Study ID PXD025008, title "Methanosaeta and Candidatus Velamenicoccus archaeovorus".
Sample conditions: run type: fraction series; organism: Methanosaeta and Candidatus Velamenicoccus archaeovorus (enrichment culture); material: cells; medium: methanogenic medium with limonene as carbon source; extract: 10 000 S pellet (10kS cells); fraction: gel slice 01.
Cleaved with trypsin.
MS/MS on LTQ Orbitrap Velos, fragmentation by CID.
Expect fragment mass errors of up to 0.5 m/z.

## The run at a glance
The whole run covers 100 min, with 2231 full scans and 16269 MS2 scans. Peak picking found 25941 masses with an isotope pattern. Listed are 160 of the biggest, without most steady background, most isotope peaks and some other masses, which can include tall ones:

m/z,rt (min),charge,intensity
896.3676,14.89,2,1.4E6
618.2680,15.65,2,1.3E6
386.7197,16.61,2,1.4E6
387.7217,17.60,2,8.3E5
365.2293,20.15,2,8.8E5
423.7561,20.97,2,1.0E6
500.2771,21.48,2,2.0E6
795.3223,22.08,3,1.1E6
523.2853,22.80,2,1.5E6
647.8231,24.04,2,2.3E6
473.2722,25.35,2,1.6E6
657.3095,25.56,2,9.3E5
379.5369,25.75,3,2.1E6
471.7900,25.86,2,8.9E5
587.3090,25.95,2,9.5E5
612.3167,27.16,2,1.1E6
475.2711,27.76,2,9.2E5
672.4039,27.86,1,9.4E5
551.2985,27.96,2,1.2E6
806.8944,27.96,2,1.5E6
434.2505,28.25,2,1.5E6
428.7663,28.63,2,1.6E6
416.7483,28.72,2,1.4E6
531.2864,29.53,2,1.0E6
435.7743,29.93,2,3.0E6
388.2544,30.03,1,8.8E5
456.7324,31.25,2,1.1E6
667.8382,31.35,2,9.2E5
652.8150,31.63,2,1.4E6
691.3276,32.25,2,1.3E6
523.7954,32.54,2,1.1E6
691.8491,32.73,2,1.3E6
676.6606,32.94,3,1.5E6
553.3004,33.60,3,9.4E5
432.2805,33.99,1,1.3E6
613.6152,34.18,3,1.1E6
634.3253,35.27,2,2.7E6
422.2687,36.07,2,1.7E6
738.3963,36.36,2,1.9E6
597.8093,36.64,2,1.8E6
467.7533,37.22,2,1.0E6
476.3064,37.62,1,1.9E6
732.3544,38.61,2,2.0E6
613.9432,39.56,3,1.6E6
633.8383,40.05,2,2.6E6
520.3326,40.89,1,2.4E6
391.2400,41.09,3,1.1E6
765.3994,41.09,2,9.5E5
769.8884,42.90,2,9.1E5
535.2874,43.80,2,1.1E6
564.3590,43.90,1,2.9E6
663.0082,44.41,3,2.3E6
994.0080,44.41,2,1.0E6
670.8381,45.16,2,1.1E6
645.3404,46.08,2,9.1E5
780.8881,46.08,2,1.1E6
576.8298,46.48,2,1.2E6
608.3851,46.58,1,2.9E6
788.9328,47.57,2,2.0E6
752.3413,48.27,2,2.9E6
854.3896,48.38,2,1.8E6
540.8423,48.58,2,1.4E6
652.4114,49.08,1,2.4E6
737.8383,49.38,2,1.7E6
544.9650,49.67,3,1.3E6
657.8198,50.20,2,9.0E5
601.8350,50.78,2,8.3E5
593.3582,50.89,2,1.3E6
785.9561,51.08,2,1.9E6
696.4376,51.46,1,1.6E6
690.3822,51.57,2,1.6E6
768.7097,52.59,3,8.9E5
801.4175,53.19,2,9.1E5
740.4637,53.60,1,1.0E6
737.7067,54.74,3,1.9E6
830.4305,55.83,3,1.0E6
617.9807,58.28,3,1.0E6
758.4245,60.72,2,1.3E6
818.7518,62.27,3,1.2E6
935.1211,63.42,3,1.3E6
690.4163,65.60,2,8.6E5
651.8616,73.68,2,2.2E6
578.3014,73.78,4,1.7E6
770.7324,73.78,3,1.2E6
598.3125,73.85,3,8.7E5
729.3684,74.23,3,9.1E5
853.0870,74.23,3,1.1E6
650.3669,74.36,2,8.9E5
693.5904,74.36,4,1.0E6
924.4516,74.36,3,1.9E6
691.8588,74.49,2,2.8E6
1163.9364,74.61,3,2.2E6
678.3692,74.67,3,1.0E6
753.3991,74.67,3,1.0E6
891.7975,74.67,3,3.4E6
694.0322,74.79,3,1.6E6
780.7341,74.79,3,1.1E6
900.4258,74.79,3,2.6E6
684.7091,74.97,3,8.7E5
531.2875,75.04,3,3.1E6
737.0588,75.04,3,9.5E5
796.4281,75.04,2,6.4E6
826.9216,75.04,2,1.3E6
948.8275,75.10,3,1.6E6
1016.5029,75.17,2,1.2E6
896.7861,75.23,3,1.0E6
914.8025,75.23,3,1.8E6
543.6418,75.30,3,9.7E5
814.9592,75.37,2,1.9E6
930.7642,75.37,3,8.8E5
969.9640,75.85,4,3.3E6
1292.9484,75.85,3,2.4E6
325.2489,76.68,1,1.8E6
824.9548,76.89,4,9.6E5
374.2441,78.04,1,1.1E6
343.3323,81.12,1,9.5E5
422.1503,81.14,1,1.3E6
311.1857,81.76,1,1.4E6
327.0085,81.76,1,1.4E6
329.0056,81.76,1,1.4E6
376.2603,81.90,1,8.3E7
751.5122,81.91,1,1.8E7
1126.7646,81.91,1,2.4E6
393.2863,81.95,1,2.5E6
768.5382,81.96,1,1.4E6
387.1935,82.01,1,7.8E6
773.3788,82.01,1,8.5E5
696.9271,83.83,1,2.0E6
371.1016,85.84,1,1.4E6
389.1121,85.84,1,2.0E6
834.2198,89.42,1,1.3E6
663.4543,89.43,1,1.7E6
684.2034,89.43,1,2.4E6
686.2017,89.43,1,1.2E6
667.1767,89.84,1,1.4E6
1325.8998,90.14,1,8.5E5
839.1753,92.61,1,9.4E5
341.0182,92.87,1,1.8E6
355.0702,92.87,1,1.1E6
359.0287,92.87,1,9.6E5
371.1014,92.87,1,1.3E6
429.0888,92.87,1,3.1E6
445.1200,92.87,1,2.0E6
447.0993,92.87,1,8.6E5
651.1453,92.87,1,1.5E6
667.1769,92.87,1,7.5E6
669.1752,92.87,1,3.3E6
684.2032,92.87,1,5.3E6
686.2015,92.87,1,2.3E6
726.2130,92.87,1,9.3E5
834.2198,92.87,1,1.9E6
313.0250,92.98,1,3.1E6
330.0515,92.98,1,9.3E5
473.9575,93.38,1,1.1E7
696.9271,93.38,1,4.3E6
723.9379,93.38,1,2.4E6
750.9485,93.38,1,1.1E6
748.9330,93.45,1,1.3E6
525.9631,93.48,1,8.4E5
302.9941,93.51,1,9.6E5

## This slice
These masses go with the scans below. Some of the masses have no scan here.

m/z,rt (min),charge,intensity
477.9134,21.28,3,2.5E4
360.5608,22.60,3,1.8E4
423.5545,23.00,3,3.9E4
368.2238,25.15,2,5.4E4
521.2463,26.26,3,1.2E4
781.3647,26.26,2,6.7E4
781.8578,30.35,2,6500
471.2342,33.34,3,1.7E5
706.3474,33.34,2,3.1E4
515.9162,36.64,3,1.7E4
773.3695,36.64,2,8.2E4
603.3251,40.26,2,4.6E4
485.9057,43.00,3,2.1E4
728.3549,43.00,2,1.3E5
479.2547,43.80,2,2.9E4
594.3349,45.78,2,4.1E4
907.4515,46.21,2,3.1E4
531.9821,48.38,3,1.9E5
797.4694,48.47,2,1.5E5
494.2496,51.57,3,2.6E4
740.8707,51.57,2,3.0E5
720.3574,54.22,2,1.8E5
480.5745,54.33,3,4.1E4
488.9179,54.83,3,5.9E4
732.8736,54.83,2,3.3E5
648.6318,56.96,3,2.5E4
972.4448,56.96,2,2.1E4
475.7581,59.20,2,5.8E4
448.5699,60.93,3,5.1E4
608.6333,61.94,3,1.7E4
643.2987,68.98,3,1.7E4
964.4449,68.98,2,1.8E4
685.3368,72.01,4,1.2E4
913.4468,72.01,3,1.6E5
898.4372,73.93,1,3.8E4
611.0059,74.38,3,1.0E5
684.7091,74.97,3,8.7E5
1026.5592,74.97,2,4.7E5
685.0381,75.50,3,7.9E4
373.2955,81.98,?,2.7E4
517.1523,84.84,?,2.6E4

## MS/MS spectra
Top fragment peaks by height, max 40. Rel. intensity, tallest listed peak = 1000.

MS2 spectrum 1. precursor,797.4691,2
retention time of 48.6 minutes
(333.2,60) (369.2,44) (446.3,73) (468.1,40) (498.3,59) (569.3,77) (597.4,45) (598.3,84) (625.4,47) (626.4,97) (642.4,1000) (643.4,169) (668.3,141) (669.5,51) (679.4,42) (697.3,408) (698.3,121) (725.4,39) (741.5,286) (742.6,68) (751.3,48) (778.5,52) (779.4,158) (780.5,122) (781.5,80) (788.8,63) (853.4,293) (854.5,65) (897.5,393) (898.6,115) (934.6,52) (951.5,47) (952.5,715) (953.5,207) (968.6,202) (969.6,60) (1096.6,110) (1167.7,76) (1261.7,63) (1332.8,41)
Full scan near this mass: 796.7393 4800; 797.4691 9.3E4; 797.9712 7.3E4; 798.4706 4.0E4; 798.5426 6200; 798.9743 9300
Putative IDs:
* VVVEAQAVGVPVIASR: confident, 99%
Peak labels: y3 (333.2); y4 (446.3); b5 (498.3); a6 (598.3); y6-NH3 (625.4); b6 (626.4); y6 (642.4); y6 M+1 (643.4); b7-H2O (679.4); b7 (697.3); b7 M+1 (698.3); y7 (741.5); y7 M+1 (742.6); b8-H2O (778.5); b8-NH3 (779.4); b9 (853.4); b9 M+1 (854.5); y9 (897.5); y9 M+1 (898.6); b10-H2O (934.6); y10-NH3 (951.5); b10 (952.5); b10 M+1 (953.5); y10 (968.6); y10 M+1 (969.6); y11 (1096.6); y12 (1167.7); b13 (1261.7); b14 (1332.8)

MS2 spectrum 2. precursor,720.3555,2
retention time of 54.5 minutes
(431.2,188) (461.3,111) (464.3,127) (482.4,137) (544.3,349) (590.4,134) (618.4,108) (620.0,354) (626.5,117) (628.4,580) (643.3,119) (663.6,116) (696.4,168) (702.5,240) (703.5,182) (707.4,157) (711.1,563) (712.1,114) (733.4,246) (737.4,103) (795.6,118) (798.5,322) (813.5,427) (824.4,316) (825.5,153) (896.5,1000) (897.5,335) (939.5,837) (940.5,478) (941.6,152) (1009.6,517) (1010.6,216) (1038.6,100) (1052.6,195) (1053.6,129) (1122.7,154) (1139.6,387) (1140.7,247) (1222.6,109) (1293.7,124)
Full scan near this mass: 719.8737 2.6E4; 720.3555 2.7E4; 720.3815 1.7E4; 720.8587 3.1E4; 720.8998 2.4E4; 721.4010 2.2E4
Putative IDs:
* GMEIIYDESALAK: confident, 99%
Peak labels: b4 (431.2); b5 (544.3); y6 (618.4); y11^2+ (626.5); b6 (707.4); p-H2O^2+ (711.1); y7 (733.4); y8 (896.5); y8 M+1 (897.5); y9 (1009.6); y9 M+1 (1010.6); b9 (1038.6); y10 (1122.7); b11 (1222.6); b12 (1293.7)

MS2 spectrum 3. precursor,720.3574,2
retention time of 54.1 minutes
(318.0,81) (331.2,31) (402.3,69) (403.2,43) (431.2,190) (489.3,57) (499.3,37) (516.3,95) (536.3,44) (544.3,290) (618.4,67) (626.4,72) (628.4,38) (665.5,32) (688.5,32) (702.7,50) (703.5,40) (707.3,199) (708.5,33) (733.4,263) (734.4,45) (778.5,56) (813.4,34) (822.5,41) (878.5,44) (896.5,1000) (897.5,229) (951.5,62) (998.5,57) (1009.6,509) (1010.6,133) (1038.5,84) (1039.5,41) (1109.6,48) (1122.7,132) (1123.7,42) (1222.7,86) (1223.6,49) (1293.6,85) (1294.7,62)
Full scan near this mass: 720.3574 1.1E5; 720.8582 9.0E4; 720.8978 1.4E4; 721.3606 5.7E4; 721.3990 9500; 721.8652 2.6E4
Same precursor as scan 2 and at about the same time. Recurring here: that scan's b11, b12, y6, y7, y8, y9, y10 and y11^2+.
Putative IDs:
* GMEIIYDESALAK: confident, 99%
Peak labels: b3 (318.0); y3 (331.2); y4 (402.3); b4 (431.2); y5 (489.3); a5 (516.3); b5 (544.3); y6 (618.4); y11^2+ (626.4); b6 (707.3); b6 M+1 (708.5); y7 (733.4); y7 M+1 (734.4); b7 (822.5); y8-H2O (878.5); y8 (896.5); y8 M+1 (897.5); b8 (951.5); y9 (1009.6); y9 M+1 (1010.6); b9 (1038.5); b9 M+1 (1039.5); b10 (1109.6); y10 (1122.7); y10 M+1 (1123.7); b11 (1222.7); b11 M+1 (1223.6); b12 (1293.6); b12 M+1 (1294.7)

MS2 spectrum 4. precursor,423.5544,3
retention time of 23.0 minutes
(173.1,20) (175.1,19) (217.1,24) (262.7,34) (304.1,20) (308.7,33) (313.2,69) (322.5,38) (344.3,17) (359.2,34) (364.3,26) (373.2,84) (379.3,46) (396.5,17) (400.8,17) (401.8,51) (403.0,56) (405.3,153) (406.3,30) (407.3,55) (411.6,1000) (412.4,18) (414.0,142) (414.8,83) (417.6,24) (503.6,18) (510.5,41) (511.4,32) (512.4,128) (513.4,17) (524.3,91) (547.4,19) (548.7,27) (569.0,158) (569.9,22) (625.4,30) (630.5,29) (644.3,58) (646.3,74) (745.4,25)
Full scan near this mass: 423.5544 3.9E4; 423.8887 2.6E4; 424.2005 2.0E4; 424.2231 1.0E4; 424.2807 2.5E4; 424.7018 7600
Putative IDs:
* ATKEDVTTTFR: probable, 95%
Peak labels: b2 (173.1); y5^2+ (313.2); b7^2+ (373.2); y3-H2O (405.3); y7-H2O^2+ (411.6); y4 (524.3); y5 (625.4); b6 (644.3); b7 (745.4)

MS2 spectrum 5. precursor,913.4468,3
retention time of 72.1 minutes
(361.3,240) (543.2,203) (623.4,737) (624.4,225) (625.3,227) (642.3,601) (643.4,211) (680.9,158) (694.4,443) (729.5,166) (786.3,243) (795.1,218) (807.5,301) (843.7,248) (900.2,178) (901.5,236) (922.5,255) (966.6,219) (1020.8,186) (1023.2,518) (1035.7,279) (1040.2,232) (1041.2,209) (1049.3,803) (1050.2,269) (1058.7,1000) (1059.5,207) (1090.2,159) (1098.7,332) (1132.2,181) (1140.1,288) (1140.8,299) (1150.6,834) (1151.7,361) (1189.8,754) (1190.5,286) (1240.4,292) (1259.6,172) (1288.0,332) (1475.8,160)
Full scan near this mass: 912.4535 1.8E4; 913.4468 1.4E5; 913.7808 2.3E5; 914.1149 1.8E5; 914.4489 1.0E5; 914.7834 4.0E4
Putative IDs:
* NWNQVGSSNSNATDIDLDLAYVTLK: confident, 99%
Peak labels: y3 (361.3); b4 (543.2); y5 (623.4); y5 M+1 (624.4); b5-NH3 (625.3); b5 (642.3); b5 M+1 (643.4); b13^2+ or y12-H2O^2+ (680.9); y6 (694.4); b14-H2O^2+ (729.5); b7 (786.3); b15^2+ (795.1); y7 (807.5); b17-H2O^2+ (900.2); y8 (922.5); b18^2+ (966.6); y19^2+ (1020.8); b19^2+ (1023.2); y9 (1035.7); y20-H2O^2+ (1040.2); y20^2+ (1049.3); b20^2+ (1058.7); y21^2+ (1098.7); b21^2+ (1140.1); y10 (1150.6); y10 M+1 (1151.7); b22^2+ (1189.8); b23^2+ (1240.4); b12 (1259.6); b24-H2O^2+ (1288.0); b14 (1475.8)

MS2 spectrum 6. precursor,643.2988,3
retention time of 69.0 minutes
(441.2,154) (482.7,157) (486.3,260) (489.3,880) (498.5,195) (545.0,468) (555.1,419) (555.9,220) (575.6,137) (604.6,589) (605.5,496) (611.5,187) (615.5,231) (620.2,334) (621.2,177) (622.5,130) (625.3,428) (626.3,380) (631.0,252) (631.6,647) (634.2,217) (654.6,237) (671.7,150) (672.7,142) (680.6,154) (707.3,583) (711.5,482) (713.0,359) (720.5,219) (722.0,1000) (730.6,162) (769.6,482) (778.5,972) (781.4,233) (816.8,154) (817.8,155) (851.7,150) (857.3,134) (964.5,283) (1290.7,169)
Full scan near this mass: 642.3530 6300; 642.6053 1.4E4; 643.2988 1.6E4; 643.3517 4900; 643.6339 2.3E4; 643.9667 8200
Putative IDs:
* GTDVLYTDVWASMGQER: probable, 90%
Peak labels: y8^2+ or b9^2+ (482.7); b5 (486.3); y4 (489.3); b11^2+ (611.5); y5 (620.2); y5 M+1 (621.2); y6 (707.3); b13-H2O^2+ (711.5); b13^2+ (720.5); y12^2+ (722.0); y13^2+ or y7 (778.5); y8 or b9 (964.5); b12-H2O (1290.7)

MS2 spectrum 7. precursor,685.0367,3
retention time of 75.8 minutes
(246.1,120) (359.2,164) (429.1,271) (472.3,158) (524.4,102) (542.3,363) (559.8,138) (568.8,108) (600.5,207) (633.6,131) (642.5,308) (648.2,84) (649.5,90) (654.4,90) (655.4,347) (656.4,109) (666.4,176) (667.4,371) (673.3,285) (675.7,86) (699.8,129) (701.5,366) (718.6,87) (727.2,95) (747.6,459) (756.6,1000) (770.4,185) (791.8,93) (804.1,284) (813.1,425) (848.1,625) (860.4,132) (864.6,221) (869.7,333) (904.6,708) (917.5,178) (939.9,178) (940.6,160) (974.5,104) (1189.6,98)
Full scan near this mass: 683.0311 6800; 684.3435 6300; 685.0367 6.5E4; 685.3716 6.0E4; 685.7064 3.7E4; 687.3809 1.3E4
Putative IDs:
* N[+0.9840]SILILDFGSQYTQLIAR: confident, 98%
Peak labels: y2 (246.1); y3 (359.2); b4 (429.1); y4 (472.3); b5-H2O (524.4); b5 (542.3); y10-H2O^2+ (559.8); y10^2+ (568.8); y5 (600.5); y11-H2O^2+ (633.6); y11^2+ (642.5); b6 (655.4); b6 M+1 (656.4); y12^2+ (699.8); y6 (701.5); b13-H2O^2+ (718.6); b13^2+ (727.2); y13^2+ (756.6); b7 (770.4); b14^2+ (791.8); y14-H2O^2+ (804.1); y14^2+ (813.1); b15^2+ (848.1); y7 (864.6); y15^2+ (869.7); b16^2+ (904.6); b8 (917.5); b17^2+ (939.9); b9 (974.5); b11 (1189.6)

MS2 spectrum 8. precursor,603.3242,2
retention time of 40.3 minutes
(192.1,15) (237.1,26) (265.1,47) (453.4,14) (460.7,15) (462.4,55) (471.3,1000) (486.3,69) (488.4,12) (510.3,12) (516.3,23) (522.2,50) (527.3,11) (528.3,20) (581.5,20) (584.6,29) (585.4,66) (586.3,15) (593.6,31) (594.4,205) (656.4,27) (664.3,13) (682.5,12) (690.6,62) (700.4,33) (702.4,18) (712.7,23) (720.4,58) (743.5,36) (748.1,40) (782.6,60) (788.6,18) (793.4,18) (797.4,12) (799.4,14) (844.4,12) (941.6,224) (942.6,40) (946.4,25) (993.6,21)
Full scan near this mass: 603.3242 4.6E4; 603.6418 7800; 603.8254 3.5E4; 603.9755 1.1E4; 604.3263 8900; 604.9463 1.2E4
Putative IDs:
* YTPTSGIPELK: confident, 99%
Peak labels: a2 (237.1); b2 (265.1); y9-H2O^2+ (462.4); y9^2+ (471.3); y4 (486.3); p-H2O^2+ (594.4); y6 (656.4); b7-H2O (702.4); b7 (720.4); y7 (743.5); b8-H2O (799.4); y9 (941.6); y9 M+1 (942.6); b9 (946.4)

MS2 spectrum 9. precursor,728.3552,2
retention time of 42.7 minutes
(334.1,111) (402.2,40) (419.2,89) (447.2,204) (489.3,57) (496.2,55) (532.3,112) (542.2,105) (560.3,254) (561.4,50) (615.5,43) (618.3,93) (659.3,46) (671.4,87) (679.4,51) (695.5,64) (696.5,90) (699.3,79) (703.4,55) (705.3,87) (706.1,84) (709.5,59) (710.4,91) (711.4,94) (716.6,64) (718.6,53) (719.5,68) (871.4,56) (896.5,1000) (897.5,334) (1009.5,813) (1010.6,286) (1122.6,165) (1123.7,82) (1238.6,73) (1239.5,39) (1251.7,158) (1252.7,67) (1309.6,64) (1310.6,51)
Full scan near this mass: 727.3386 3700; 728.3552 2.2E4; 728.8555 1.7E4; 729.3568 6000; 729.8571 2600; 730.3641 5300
Relative to scan 3, the neutral mass is about 16.00 Da heavier. The peaks in common include that scan's y4, y5, y6, y8, y9 and y10. Moved by the same mass: scan 3's b3 to 334.1, b4 to 447.2, b5 to 560.3, b11 to 1238.6, b12 to 1309.6.
Putative IDs:
* GM[+15.9949]EIIYDESALAK: confident, 99%
Peak labels: b3 (334.1); y4 (402.2); a4 (419.2); b4 (447.2); y5 (489.3); y9-H2O^2+ (496.2); a5 (532.3); b5-H2O (542.2); b5 (560.3); b5 M+1 (561.4); y6 (618.3); b6-H2O (705.3); p-H2O^2+ (719.5); y8 (896.5); y8 M+1 (897.5); y9 (1009.5); y9 M+1 (1010.6); y10 (1122.6); y10 M+1 (1123.7); b11 (1238.6); b11 M+1 (1239.5); y11 (1251.7); y11 M+1 (1252.7); b12 (1309.6); b12 M+1 (1310.6)

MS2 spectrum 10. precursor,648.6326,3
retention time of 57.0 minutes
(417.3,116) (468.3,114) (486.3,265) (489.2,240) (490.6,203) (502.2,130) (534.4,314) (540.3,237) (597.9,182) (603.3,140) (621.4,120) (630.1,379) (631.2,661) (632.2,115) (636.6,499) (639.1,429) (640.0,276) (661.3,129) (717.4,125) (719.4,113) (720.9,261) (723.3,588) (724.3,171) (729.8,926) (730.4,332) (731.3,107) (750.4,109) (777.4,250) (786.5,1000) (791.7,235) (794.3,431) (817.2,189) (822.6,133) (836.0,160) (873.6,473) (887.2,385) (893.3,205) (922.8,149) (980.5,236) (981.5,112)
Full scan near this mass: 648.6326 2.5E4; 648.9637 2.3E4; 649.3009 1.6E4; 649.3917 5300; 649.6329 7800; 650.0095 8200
Against scan 6, this peptide measures about 16.00 Da heavier. Recurring here: that scan's b5 and y4. Shifted by that mass, divided by the ion's charge: that scan's y6 to 723.3, y12^2+ to 729.8.
Putative IDs:
* GTDVLYTDVWASM[+15.9949]GQER: confident, 99%
Peak labels: b5-H2O (468.3); b5 (486.3); y4 (489.2); y8^2+ (490.6); y9^2+ (540.3); y10^2+ (597.9); b13-H2O^2+ (719.4); y12-H2O^2+ (720.9); y6 (723.3); y6 M+1 (724.3); y12^2+ (729.8); b7 (750.4); y13^2+ (786.5); y7 (794.3); y14^2+ (836.0); y15^2+ (893.3); y8 (980.5); y8 M+1 (981.5)

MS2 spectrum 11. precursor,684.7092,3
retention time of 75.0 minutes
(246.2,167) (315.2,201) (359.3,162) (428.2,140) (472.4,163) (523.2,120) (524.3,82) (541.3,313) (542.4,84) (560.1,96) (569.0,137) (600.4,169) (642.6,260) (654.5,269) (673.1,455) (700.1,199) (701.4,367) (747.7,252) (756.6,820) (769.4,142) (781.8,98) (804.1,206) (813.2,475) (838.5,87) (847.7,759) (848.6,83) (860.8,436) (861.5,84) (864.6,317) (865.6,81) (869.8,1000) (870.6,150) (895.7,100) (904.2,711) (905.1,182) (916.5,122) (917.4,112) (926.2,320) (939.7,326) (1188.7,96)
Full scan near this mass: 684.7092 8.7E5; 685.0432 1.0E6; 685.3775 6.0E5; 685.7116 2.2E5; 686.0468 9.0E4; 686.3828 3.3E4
Compared with scan 7, this peptide measures about 0.98 Da lighter. Shared peaks include that scan's y6, y7, y10^2+, y11^2+, y12^2+, y13^2+, y14^2+ and y15^2+.
Putative IDs:
* NSILILDFGSQYTQLIAR: confident, 99%
Peak labels: y2 (246.2); b3 (315.2); y3 (359.3); b4 (428.2); y4 (472.4); b5 (541.3); b5 M+1 (542.4); y10-H2O^2+ (560.1); y10^2+ (569.0); y5 (600.4); y11^2+ (642.6); b6 (654.5); y12^2+ (700.1); y6 (701.4); y13^2+ (756.6); b7 (769.4); b14-H2O^2+ (781.8); y14-H2O^2+ (804.1); y14^2+ (813.2); b15-H2O^2+ (838.5); b15^2+ (847.7); y7 (864.6); y7 M+1 (865.6); y15^2+ (869.8); b16^2+ (904.2); b8 (916.5); y16^2+ (926.2); b17^2+ (939.7); b11 (1188.7)

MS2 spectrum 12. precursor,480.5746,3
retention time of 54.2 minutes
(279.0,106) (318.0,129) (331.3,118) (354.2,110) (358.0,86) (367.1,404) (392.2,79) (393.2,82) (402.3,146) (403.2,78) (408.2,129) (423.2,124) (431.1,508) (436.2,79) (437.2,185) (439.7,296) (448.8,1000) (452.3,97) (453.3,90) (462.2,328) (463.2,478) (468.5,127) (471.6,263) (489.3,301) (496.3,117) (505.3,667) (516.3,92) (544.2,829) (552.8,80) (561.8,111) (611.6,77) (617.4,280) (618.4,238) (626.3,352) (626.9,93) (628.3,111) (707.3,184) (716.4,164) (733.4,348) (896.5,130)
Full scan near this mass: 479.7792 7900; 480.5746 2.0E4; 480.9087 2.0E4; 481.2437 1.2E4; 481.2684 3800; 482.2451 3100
The same neutral mass as scan 3, at another charge and at about the same time. Shared peaks include scan 3's b5, b6, y3, y4, y5, y7, y8 and y11^2+.
Putative IDs:
* GMEIIYDESALAK: confident, 99%
Peak labels: b3 (318.0); y3 (331.3); b6^2+ (354.2); y7^2+ (367.1); y4 (402.3); b4 (431.1); y8-H2O^2+ (439.7); y8^2+ (448.8); y5 (489.3); y9-H2O^2+ (496.3); y9^2+ (505.3); a5 (516.3); b5 (544.2); y10-H2O^2+ (552.8); y10^2+ (561.8); b11^2+ (611.6); y11-H2O^2+ (617.4); y11^2+ (626.3); b6 (707.3); y7 (733.4); y8 (896.5)

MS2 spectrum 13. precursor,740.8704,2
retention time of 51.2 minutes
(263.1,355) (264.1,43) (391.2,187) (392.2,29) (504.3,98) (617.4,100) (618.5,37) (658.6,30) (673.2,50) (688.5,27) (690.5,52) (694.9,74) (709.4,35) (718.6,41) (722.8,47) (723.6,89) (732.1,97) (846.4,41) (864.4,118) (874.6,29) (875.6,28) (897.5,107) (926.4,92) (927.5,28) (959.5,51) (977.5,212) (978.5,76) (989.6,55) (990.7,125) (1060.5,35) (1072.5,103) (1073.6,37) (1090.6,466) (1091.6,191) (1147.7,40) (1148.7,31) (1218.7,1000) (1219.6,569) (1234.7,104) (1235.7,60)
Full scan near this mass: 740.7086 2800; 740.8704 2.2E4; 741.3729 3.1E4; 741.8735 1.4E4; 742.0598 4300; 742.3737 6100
Putative IDs:
* M[+15.9949]VSSADEGAILKPF: confident, 99%
Peak labels: y2 (263.1); y3 (391.2); y3 M+1 (392.2); y4 (504.3); y5 (617.4); y5 M+1 (618.5); y6 (688.5); p-H2O^2+ (732.1); b9-H2O (846.4); b9 (864.4); y8 (874.6); b10-H2O (959.5); b10 (977.5); b10 M+1 (978.5); y9 (989.6); y10 (1060.5); b11-H2O (1072.5); b11-H2O M+1 (1073.6); b11 (1090.6); b11 M+1 (1091.6); y11 (1147.7); y11 M+1 (1148.7); b12 (1218.7); b12 M+1 (1219.6); y12 (1234.7); y12 M+1 (1235.7)

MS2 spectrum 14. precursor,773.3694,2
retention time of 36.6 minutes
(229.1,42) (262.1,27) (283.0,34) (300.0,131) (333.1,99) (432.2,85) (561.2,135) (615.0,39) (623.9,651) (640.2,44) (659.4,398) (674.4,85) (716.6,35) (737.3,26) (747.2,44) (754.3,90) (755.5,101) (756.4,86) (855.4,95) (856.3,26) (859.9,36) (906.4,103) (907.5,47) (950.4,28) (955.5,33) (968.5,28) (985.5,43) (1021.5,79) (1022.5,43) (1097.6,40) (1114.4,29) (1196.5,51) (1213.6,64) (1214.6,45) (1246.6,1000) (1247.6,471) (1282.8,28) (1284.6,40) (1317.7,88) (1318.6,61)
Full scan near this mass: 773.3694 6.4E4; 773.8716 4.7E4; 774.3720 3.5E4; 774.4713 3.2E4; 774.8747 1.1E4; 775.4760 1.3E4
Putative IDs:
* NNAPQDMTIEVASR: confident, 99%
Peak labels: b2 (229.1); y2 (262.1); b3-NH3 (283.0); b3 (300.0); y3 (333.1); y4 (432.2); y5 (561.2); y11-H2O^2+ (615.0); y11^2+ (623.9); b6 (640.2); y12^2+ (659.4); y6 (674.4); y13^2+ (716.6); b7-NH3 (754.3); b8-NH3 (855.4); b8-NH3 M+1 (856.3); y8 (906.4); y8 M+1 (907.5); b9-NH3 (968.5); b9 (985.5); y9 (1021.5); y9 M+1 (1022.5); b10-NH3 (1097.6); b10 (1114.4); b11-NH3 (1196.5); b11 (1213.6); b11 M+1 (1214.6); y11 (1246.6); y11 M+1 (1247.6); b12 (1284.6); y12 (1317.7); y12 M+1 (1318.6)

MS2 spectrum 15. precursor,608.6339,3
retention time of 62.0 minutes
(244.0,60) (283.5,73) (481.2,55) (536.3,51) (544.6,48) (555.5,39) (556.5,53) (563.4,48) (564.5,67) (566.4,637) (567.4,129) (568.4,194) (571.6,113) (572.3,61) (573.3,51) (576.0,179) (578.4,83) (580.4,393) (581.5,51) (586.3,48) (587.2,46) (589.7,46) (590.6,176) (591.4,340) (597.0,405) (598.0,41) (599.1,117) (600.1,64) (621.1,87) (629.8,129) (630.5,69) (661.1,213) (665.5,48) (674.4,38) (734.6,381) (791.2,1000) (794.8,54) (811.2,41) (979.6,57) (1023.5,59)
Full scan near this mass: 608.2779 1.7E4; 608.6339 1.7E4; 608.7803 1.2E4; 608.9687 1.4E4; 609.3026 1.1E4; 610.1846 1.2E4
Putative IDs:
* DQLM[+15.9949]GLHYNAVPFFR: confident, 99%
Peak labels: b2 (244.0); y4 (566.4); y4 M+1 (567.4); b10-H2O^2+ or b10-NH3^2+ (571.6); y9^2+ (576.0); b10^2+ (580.4); b11^2+ (629.8); y11^2+ (661.1); y5 (665.5); b6 (674.4); y12^2+ (734.6); y13^2+ (791.2); b7 (811.2)

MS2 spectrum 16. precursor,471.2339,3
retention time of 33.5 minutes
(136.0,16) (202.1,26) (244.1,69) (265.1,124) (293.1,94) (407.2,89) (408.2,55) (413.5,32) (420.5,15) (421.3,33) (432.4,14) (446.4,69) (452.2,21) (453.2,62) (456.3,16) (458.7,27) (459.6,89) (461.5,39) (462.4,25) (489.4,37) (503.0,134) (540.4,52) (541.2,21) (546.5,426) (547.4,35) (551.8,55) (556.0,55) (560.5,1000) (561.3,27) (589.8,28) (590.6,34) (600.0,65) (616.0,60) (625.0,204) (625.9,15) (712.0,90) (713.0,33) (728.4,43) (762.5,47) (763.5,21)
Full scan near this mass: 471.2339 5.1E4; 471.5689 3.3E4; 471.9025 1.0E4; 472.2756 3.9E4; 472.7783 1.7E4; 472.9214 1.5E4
Putative IDs:
* YEDIKENITMR: confident, 99%
Peak labels: a2 (265.1); b2 (293.1); y3 (407.2); y7^2+ (446.4); y8^2+ (503.0); y9^2+ (560.5); y10^2+ (625.0)

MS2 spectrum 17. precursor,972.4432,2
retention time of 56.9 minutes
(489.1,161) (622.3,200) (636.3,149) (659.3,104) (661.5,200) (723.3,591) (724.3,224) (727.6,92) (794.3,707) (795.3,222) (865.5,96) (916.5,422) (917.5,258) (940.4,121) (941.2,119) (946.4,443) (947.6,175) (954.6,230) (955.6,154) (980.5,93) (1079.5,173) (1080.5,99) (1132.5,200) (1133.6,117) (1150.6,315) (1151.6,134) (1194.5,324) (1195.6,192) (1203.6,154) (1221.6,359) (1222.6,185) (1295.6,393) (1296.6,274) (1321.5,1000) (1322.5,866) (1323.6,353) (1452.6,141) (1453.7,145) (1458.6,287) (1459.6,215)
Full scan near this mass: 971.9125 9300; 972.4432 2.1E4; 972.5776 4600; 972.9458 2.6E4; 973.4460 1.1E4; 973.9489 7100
The same neutral mass as scan 10, at another charge and at about the same time. Recurring here: that scan's y4, y6, y7 and y8.
Putative IDs:
* GTDVLYTDVWASM[+15.9949]GQER: confident, 99%
Peak labels: y4 (489.1); y5 (636.3); y6 (723.3); y6 M+1 (724.3); y7 (794.3); y7 M+1 (795.3); b8 (865.5); b9-H2O (946.4); b9-H2O M+1 (947.6); y8 (980.5); y9 (1079.5); y9 M+1 (1080.5); b10-H2O (1132.5); b10-H2O M+1 (1133.6); b10 (1150.6); b10 M+1 (1151.6); y10 (1194.5); y10 M+1 (1195.6); b11-H2O (1203.6); b11 (1221.6); b11 M+1 (1222.6); y11 (1295.6); y11 M+1 (1296.6); y12 (1458.6); y12 M+1 (1459.6)

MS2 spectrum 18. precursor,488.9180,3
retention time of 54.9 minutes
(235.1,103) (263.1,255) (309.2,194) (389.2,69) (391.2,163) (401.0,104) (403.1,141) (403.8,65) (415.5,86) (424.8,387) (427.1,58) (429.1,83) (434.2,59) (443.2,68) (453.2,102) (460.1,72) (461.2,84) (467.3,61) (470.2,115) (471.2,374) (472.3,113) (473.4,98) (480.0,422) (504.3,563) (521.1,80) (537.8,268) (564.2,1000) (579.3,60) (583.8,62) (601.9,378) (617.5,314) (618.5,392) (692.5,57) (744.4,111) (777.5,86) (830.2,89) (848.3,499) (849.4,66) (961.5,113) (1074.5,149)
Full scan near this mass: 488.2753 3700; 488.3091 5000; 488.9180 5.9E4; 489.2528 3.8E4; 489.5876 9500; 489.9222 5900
Compared with scan 13, this peptide measures about 15.99 Da lighter. Recurring here: that scan's y2, y3, y4 and y5. Moved by the same mass: scan 13's b9 to 848.3, b10 to 961.5, b11 to 1074.5.
Putative IDs:
* MVSSADEGAILKPF: probable, 90%
Peak labels: y2 (263.1); y5^2+ (309.2); b8^2+ (389.2); y3 (391.2); b9^2+ (424.8); y4 (504.3); b11^2+ (537.8); b12^2+ (601.9); y5 (617.5); b9 (848.3); b9 M+1 (849.4); b10 (961.5); b11 (1074.5)

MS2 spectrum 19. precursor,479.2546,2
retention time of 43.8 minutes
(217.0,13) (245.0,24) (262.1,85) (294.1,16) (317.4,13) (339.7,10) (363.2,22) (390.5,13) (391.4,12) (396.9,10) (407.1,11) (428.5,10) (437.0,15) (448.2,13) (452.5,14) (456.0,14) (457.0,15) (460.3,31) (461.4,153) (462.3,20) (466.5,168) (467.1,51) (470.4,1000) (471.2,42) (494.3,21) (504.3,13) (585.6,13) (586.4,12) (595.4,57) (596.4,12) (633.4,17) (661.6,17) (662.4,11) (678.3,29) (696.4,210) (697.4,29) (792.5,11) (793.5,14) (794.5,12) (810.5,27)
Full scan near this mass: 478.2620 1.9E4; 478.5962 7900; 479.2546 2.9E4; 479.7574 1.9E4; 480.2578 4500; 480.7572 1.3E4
Putative IDs:
* FNTTSLFK: probable, 95%
Peak labels: b2-NH3 (245.0); b2 (262.1); b3 (363.2); p-H2O^2+ (470.4); y4 (494.3); y5 (595.4); y5 M+1 (596.4); y6-H2O (678.3); y6 (696.4); y6 M+1 (697.4); y7 (810.5)

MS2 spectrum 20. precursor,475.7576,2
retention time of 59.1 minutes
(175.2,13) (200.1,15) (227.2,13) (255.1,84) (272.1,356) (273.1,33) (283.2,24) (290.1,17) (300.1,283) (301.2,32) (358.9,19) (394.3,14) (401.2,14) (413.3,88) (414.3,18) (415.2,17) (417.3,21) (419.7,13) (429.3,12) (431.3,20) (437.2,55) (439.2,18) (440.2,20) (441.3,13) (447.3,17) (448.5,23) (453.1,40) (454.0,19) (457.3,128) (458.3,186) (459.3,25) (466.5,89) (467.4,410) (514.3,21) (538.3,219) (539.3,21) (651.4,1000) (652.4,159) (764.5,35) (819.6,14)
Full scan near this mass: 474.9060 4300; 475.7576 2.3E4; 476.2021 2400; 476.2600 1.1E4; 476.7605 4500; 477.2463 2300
Putative IDs:
* WIITFDR: confident, 99%
Peak labels: y1 (175.2); a2 (272.1); b2-NH3 (283.2); y2 (290.1); b2 (300.1); b3 (413.3); b3 M+1 (414.3); y3 (437.2); p-H2O^2+ (466.5); b4 (514.3); y4 (538.3); y4 M+1 (539.3); y5 (651.4); y5 M+1 (652.4); y6 (764.5)

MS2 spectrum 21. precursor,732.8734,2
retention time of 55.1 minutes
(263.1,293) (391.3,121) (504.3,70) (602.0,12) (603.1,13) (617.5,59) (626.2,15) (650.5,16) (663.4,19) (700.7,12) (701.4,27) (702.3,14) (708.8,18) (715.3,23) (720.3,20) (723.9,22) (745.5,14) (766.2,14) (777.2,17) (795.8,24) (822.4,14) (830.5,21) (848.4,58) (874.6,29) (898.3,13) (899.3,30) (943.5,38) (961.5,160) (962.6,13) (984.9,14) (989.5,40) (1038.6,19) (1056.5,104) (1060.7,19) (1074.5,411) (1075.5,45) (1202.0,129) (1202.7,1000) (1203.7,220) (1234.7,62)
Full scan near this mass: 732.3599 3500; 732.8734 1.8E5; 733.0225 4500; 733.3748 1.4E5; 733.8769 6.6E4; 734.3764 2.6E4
The same neutral mass as scan 18, in a different charge state and at about the same time. Shared peaks include scan 18's b9, b10, b11, y2, y3, y4 and y5.
Putative IDs:
* MVSSADEGAILKPF: confident, 99%
Peak labels: y2 (263.1); y3 (391.3); y4 (504.3); y5 (617.5); b7 (720.3); p-H2O^2+ (723.9); b9 (848.4); y8 (874.6); b10-H2O (943.5); b10 (961.5); b10 M+1 (962.6); y9 (989.5); b11-H2O (1056.5); b11 (1074.5); b11 M+1 (1075.5); b12 (1202.7); b12 M+1 (1203.7); y12 (1234.7)

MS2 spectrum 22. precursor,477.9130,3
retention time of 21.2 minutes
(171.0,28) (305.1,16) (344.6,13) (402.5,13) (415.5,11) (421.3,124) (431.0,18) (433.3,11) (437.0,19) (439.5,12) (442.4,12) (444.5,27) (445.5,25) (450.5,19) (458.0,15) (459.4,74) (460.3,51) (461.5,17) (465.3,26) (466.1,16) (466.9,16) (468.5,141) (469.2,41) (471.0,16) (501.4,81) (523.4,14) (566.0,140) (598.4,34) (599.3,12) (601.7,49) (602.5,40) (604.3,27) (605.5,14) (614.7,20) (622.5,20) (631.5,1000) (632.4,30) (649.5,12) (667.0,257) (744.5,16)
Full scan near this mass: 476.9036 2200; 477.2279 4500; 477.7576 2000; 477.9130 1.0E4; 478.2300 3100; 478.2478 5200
Putative IDs:
* VAMETRPSNIEGK: confident, 99%
Peak labels: b2 (171.0); y11^3+ (421.3); y9^2+ (501.4); y10^2+ (566.0); b11^2+ (614.7); y11-H2O^2+ (622.5); y11^2+ (631.5); y12^2+ (667.0)

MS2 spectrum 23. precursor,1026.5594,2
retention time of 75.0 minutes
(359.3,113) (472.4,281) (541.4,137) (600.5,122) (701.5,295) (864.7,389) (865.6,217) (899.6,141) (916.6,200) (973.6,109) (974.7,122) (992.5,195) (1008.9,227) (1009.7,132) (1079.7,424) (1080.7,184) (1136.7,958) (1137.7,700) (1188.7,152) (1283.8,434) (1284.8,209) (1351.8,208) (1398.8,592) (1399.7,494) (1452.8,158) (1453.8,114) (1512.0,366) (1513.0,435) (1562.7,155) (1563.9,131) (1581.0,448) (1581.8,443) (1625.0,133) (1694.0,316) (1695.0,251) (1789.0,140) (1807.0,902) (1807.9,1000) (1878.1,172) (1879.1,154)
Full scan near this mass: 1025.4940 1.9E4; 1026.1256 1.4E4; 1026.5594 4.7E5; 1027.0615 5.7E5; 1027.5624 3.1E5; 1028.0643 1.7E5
Same neutral mass as scan 11, at another charge and at about the same time. Shared peaks include scan 11's b5, b8, b11, y3, y4, y5, y6 and y7.
Putative IDs:
* NSILILDFGSQYTQLIAR: confident, 99%
Peak labels: y3 (359.3); y4 (472.4); b5 (541.4); y5 (600.5); y6 (701.5); y7 (864.7); y7 M+1 (865.6); b8-NH3 (899.6); b8 (916.6); b9 (973.6); y8-H2O (974.7); y8 (992.5); y9 (1079.7); y9 M+1 (1080.7); y10 (1136.7); y10 M+1 (1137.7); b11 (1188.7); y11 (1283.8); y11 M+1 (1284.8); b12 (1351.8); y12 (1398.8); y12 M+1 (1399.7); b13 (1452.8); b13 M+1 (1453.8); y13 (1512.0); b14-H2O (1562.7); b14 (1581.0); b14 M+1 (1581.8); y14 (1625.0); b15 (1694.0); b15 M+1 (1695.0); b16-H2O (1789.0); b16 (1807.0); b16 M+1 (1807.9); b17 (1878.1); b17 M+1 (1879.1)

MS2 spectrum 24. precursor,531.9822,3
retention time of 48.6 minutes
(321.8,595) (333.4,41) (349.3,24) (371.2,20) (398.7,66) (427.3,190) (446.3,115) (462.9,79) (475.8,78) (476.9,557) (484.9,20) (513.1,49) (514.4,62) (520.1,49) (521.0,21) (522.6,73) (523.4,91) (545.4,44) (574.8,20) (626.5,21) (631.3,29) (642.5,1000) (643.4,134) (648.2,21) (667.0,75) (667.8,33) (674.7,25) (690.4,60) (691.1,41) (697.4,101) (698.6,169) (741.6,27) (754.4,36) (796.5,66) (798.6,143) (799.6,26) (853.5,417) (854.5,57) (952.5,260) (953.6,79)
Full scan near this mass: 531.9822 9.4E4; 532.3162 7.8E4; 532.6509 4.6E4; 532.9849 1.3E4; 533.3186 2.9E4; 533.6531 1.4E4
The same neutral mass as scan 1, at another charge and at about the same time. Shared peaks include scan 1's b7, b9, b10, y3, y4, y6 and y7.
Putative IDs:
* VVVEAQAVGVPVIASR: confident, 99%
Peak labels: y6^2+ (321.8); y3 (333.4); b4 (427.3); y4 (446.3); y10-H2O^2+ (475.8); b10^2+ (476.9); y5 (545.4); y6 (642.5); y6 M+1 (643.4); b14^2+ (667.0); b7 (697.4); y14^2+ (698.6); y7 (741.6); b8 (796.5); y8 (798.6); y8 M+1 (799.6); b9 (853.5); b9 M+1 (854.5); b10 (952.5); b10 M+1 (953.6)

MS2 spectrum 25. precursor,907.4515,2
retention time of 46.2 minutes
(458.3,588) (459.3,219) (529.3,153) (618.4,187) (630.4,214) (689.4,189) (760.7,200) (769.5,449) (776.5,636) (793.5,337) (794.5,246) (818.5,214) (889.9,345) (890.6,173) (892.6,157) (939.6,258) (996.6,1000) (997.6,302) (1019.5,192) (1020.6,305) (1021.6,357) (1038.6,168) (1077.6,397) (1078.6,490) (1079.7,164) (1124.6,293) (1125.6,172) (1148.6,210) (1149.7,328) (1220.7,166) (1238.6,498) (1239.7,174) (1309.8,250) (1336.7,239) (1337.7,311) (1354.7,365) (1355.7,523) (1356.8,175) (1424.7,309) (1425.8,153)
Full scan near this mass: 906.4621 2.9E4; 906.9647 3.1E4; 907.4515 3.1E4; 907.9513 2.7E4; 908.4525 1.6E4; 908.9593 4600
Putative IDs:
* LYLDANQGYSAEQTLK: confident, 99%
Peak labels: y5 (618.4); y6 (689.4); y14^2+ (769.5); y7 (776.5); b7 (818.5); y8 (939.6); y9 (996.6); y9 M+1 (997.6); b9 (1038.6); y10 (1124.6); b10 (1125.6); y11-H2O (1220.7); y11 (1238.6); y11 M+1 (1239.7); y12 (1309.8); y13 (1424.7); y13 M+1 (1425.8)

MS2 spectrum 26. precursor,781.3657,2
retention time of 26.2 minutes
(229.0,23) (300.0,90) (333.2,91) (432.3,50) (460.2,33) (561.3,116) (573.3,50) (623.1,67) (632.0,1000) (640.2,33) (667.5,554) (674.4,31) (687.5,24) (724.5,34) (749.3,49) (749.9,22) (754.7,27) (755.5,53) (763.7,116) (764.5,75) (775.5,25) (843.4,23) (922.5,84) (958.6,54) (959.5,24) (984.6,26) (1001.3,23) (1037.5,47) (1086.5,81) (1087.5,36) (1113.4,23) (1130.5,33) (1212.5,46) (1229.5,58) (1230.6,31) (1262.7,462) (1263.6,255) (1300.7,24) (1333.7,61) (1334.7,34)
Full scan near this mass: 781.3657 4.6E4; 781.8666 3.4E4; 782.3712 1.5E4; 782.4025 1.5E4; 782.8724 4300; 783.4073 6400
Against scan 14, the neutral mass is about 15.99 Da heavier. The peaks in common include that scan's b2, b3, b6, y3, y4, y5 and y6. Moved by the same mass: that scan's b9 to 1001.3, b10 to 1130.5, b11 to 1229.5, b12 to 1300.7, y8 to 922.5.
Putative IDs:
* NNAPQDM[+15.9949]TIEVASR: confident, 99%
Peak labels: b2 (229.0); b3 (300.0); y3 (333.2); y4 (432.3); y5 (561.3); y11^2+ (632.0); b6 (640.2); y12^2+ (667.5); y6 (674.4); y13^2+ (724.5); y7 (775.5); y8 (922.5); b9 (1001.3); y9 (1037.5); b10-NH3 (1113.4); b10 (1130.5); b11-NH3 (1212.5); b11 (1229.5); b11 M+1 (1230.6); y11 (1262.7); y11 M+1 (1263.6); b12 (1300.7); y12 (1333.7); y12 M+1 (1334.7)

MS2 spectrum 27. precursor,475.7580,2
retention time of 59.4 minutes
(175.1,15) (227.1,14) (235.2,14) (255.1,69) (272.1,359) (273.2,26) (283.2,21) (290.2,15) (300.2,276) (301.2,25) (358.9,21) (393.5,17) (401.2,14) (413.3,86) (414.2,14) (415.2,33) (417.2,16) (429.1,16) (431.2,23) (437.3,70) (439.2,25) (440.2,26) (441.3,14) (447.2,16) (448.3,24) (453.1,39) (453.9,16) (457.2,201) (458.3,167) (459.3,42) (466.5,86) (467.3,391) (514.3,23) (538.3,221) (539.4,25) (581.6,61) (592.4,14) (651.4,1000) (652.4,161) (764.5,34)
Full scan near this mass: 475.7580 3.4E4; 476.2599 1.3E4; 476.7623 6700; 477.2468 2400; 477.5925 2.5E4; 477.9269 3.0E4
Same precursor as scan 20 and at about the same time. Shared peaks include that scan's b2, b3, b4, y2, y3, y4, y5 and y6.
Putative IDs:
* WIITFDR: confident, 99%
Peak labels: a2 (272.1); b2-NH3 (283.2); y2 (290.2); b2 (300.2); b3 (413.3); b3 M+1 (414.2); y3 (437.3); p-H2O^2+ (466.5); b4 (514.3); y4 (538.3); y4 M+1 (539.4); y5 (651.4); y5 M+1 (652.4); y6 (764.5)

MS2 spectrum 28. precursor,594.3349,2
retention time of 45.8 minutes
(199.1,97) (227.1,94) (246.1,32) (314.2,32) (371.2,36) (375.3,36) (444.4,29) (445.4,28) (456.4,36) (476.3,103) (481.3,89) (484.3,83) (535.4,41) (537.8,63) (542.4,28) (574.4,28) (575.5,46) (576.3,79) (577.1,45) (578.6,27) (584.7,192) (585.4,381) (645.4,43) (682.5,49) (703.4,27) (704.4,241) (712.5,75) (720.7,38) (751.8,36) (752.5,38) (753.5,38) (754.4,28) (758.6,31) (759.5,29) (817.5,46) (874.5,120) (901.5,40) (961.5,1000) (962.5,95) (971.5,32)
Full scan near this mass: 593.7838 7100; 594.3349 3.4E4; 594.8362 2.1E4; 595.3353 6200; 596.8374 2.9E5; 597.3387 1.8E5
Putative IDs:
* IISGLDITEAR: confident, 99%
Peak labels: a2 (199.1); b2 (227.1); y2 (246.1); b3 (314.2); b4 (371.2); y3 (375.3); a5 (456.4); y4 (476.3); y9^2+ (481.3); b5 (484.3); p-H2O^2+ (585.4); y6 (704.4); b7 (712.5); y7 (817.5); y8 (874.5); y9 (961.5); y9 M+1 (962.5)

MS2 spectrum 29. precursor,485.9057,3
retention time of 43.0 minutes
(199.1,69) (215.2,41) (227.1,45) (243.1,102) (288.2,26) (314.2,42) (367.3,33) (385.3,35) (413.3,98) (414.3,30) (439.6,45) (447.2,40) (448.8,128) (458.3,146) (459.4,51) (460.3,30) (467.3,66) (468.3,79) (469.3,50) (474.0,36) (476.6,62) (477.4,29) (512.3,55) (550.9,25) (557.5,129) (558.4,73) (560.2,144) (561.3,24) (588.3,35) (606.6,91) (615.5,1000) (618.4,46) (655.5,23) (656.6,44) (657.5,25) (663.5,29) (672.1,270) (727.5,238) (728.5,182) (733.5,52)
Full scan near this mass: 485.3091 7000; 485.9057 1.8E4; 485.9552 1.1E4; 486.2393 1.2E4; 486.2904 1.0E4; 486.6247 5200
The same neutral mass as scan 9, in a different charge state and at about the same time. Shared peaks include scan 9's b4, b5 and y6.
Putative IDs:
* GM[+15.9949]EIIYDESALAK: probable, 90%
Peak labels: y7^2+ (367.3); b4 (447.2); y8^2+ (448.8); b5 (560.2); b5 M+1 (561.3); y6 (618.4); y7 (733.5)

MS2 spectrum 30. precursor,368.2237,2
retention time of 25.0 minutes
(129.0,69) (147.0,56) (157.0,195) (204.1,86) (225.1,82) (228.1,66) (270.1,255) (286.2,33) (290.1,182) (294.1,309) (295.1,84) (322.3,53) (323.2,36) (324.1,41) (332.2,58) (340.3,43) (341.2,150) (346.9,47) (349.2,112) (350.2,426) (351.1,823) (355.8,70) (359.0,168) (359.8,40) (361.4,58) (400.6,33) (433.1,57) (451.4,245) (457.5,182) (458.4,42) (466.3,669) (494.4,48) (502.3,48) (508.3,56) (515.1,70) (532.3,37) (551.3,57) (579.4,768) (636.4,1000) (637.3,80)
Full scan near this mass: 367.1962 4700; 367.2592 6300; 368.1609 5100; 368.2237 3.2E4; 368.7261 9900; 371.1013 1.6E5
Putative IDs:
* VGLVYGK: probable, 85%
Peak labels: y1 (147.0); b2 (157.0); y2 (204.1); b3 (270.1); y5^2+ (290.1); a4 (341.2); y3-H2O (349.2); b4-H2O (351.1); p-H2O^2+ (359.0); y4 (466.3); b5 (532.3); y5 (579.4); y6 (636.4); y6 M+1 (637.3)

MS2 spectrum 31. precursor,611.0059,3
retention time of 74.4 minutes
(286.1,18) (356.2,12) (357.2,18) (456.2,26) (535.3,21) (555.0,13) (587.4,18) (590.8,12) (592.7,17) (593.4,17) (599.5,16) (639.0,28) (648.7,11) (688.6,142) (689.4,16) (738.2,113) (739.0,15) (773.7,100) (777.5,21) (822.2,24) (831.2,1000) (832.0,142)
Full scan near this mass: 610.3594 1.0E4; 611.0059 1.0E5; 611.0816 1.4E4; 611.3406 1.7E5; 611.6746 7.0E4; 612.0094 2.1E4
Putative IDs:
* AVDAVVEELKELSTSIK: confident, 99%
Peak labels: b3 (286.1); b4 (357.2); b5 (456.2); y5 (535.3); y11^2+ (639.0); y12^2+ (688.6); y13^2+ (738.2); y14^2+ (773.7); y15^2+ (831.2)

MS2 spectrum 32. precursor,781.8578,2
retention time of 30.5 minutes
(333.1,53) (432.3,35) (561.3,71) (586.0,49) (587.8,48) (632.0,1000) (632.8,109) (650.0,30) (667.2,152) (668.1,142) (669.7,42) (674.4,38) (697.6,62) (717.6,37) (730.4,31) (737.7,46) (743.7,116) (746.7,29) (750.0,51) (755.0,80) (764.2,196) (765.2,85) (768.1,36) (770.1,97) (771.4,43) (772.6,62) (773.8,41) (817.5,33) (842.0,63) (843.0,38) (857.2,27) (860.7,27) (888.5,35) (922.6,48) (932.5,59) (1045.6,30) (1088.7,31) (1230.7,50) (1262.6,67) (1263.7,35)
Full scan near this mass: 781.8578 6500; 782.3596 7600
Putative IDs:
* N[+0.9840]NAPQDM[+15.9949]TIEVASR: possible, 50%
* NN[+0.9840]APQDM[+15.9949]TIEVASR: possible, 45%
Peak labels (best match): y3 (333.1); y4 (432.3); y5 (561.3); y11^2+ (632.0); y12^2+ (667.2); y6 (674.4); b7-H2O (770.1); b7-NH3 (771.4); y8 (922.6); b11 (1230.7); y11 (1262.6); y11 M+1 (1263.7)

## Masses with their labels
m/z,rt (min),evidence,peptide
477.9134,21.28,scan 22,VAMETRPSNIEGK
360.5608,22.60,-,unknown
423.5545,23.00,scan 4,ATKEDVTTTFR
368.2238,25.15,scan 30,VGLVYGK
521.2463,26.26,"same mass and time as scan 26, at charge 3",NNAPQDM[+15.9949]TIEVASR
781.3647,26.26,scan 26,NNAPQDM[+15.9949]TIEVASR
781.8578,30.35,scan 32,N[+0.9840]NAPQDM[+15.9949]TIEVASR (site uncertain)
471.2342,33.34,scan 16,YEDIKENITMR
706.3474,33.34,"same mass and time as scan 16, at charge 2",YEDIKENITMR
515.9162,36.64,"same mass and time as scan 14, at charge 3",NNAPQDMTIEVASR
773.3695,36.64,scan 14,NNAPQDMTIEVASR
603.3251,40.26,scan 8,YTPTSGIPELK
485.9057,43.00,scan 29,GM[+15.9949]EIIYDESALAK
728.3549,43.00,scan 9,GM[+15.9949]EIIYDESALAK
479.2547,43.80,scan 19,FNTTSLFK
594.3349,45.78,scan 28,IISGLDITEAR
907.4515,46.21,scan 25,LYLDANQGYSAEQTLK
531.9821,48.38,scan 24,VVVEAQAVGVPVIASR
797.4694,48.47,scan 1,VVVEAQAVGVPVIASR
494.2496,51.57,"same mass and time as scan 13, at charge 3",M[+15.9949]VSSADEGAILKPF
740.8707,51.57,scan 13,M[+15.9949]VSSADEGAILKPF
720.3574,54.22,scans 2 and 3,GMEIIYDESALAK
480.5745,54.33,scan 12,GMEIIYDESALAK
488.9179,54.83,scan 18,MVSSADEGAILKPF
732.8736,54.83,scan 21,MVSSADEGAILKPF
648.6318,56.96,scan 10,GTDVLYTDVWASM[+15.9949]GQER
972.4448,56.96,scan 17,GTDVLYTDVWASM[+15.9949]GQER
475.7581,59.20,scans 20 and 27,WIITFDR
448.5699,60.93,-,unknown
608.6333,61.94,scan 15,DQLM[+15.9949]GLHYNAVPFFR
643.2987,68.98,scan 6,GTDVLYTDVWASMGQER
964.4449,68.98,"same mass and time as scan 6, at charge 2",GTDVLYTDVWASMGQER
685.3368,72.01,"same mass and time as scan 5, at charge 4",NWNQVGSSNSNATDIDLDLAYVTLK
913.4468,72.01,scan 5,NWNQVGSSNSNATDIDLDLAYVTLK
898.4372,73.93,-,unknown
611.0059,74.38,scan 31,AVDAVVEELKELSTSIK
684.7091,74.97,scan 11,NSILILDFGSQYTQLIAR
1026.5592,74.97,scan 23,NSILILDFGSQYTQLIAR
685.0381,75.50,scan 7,N[+0.9840]SILILDFGSQYTQLIAR
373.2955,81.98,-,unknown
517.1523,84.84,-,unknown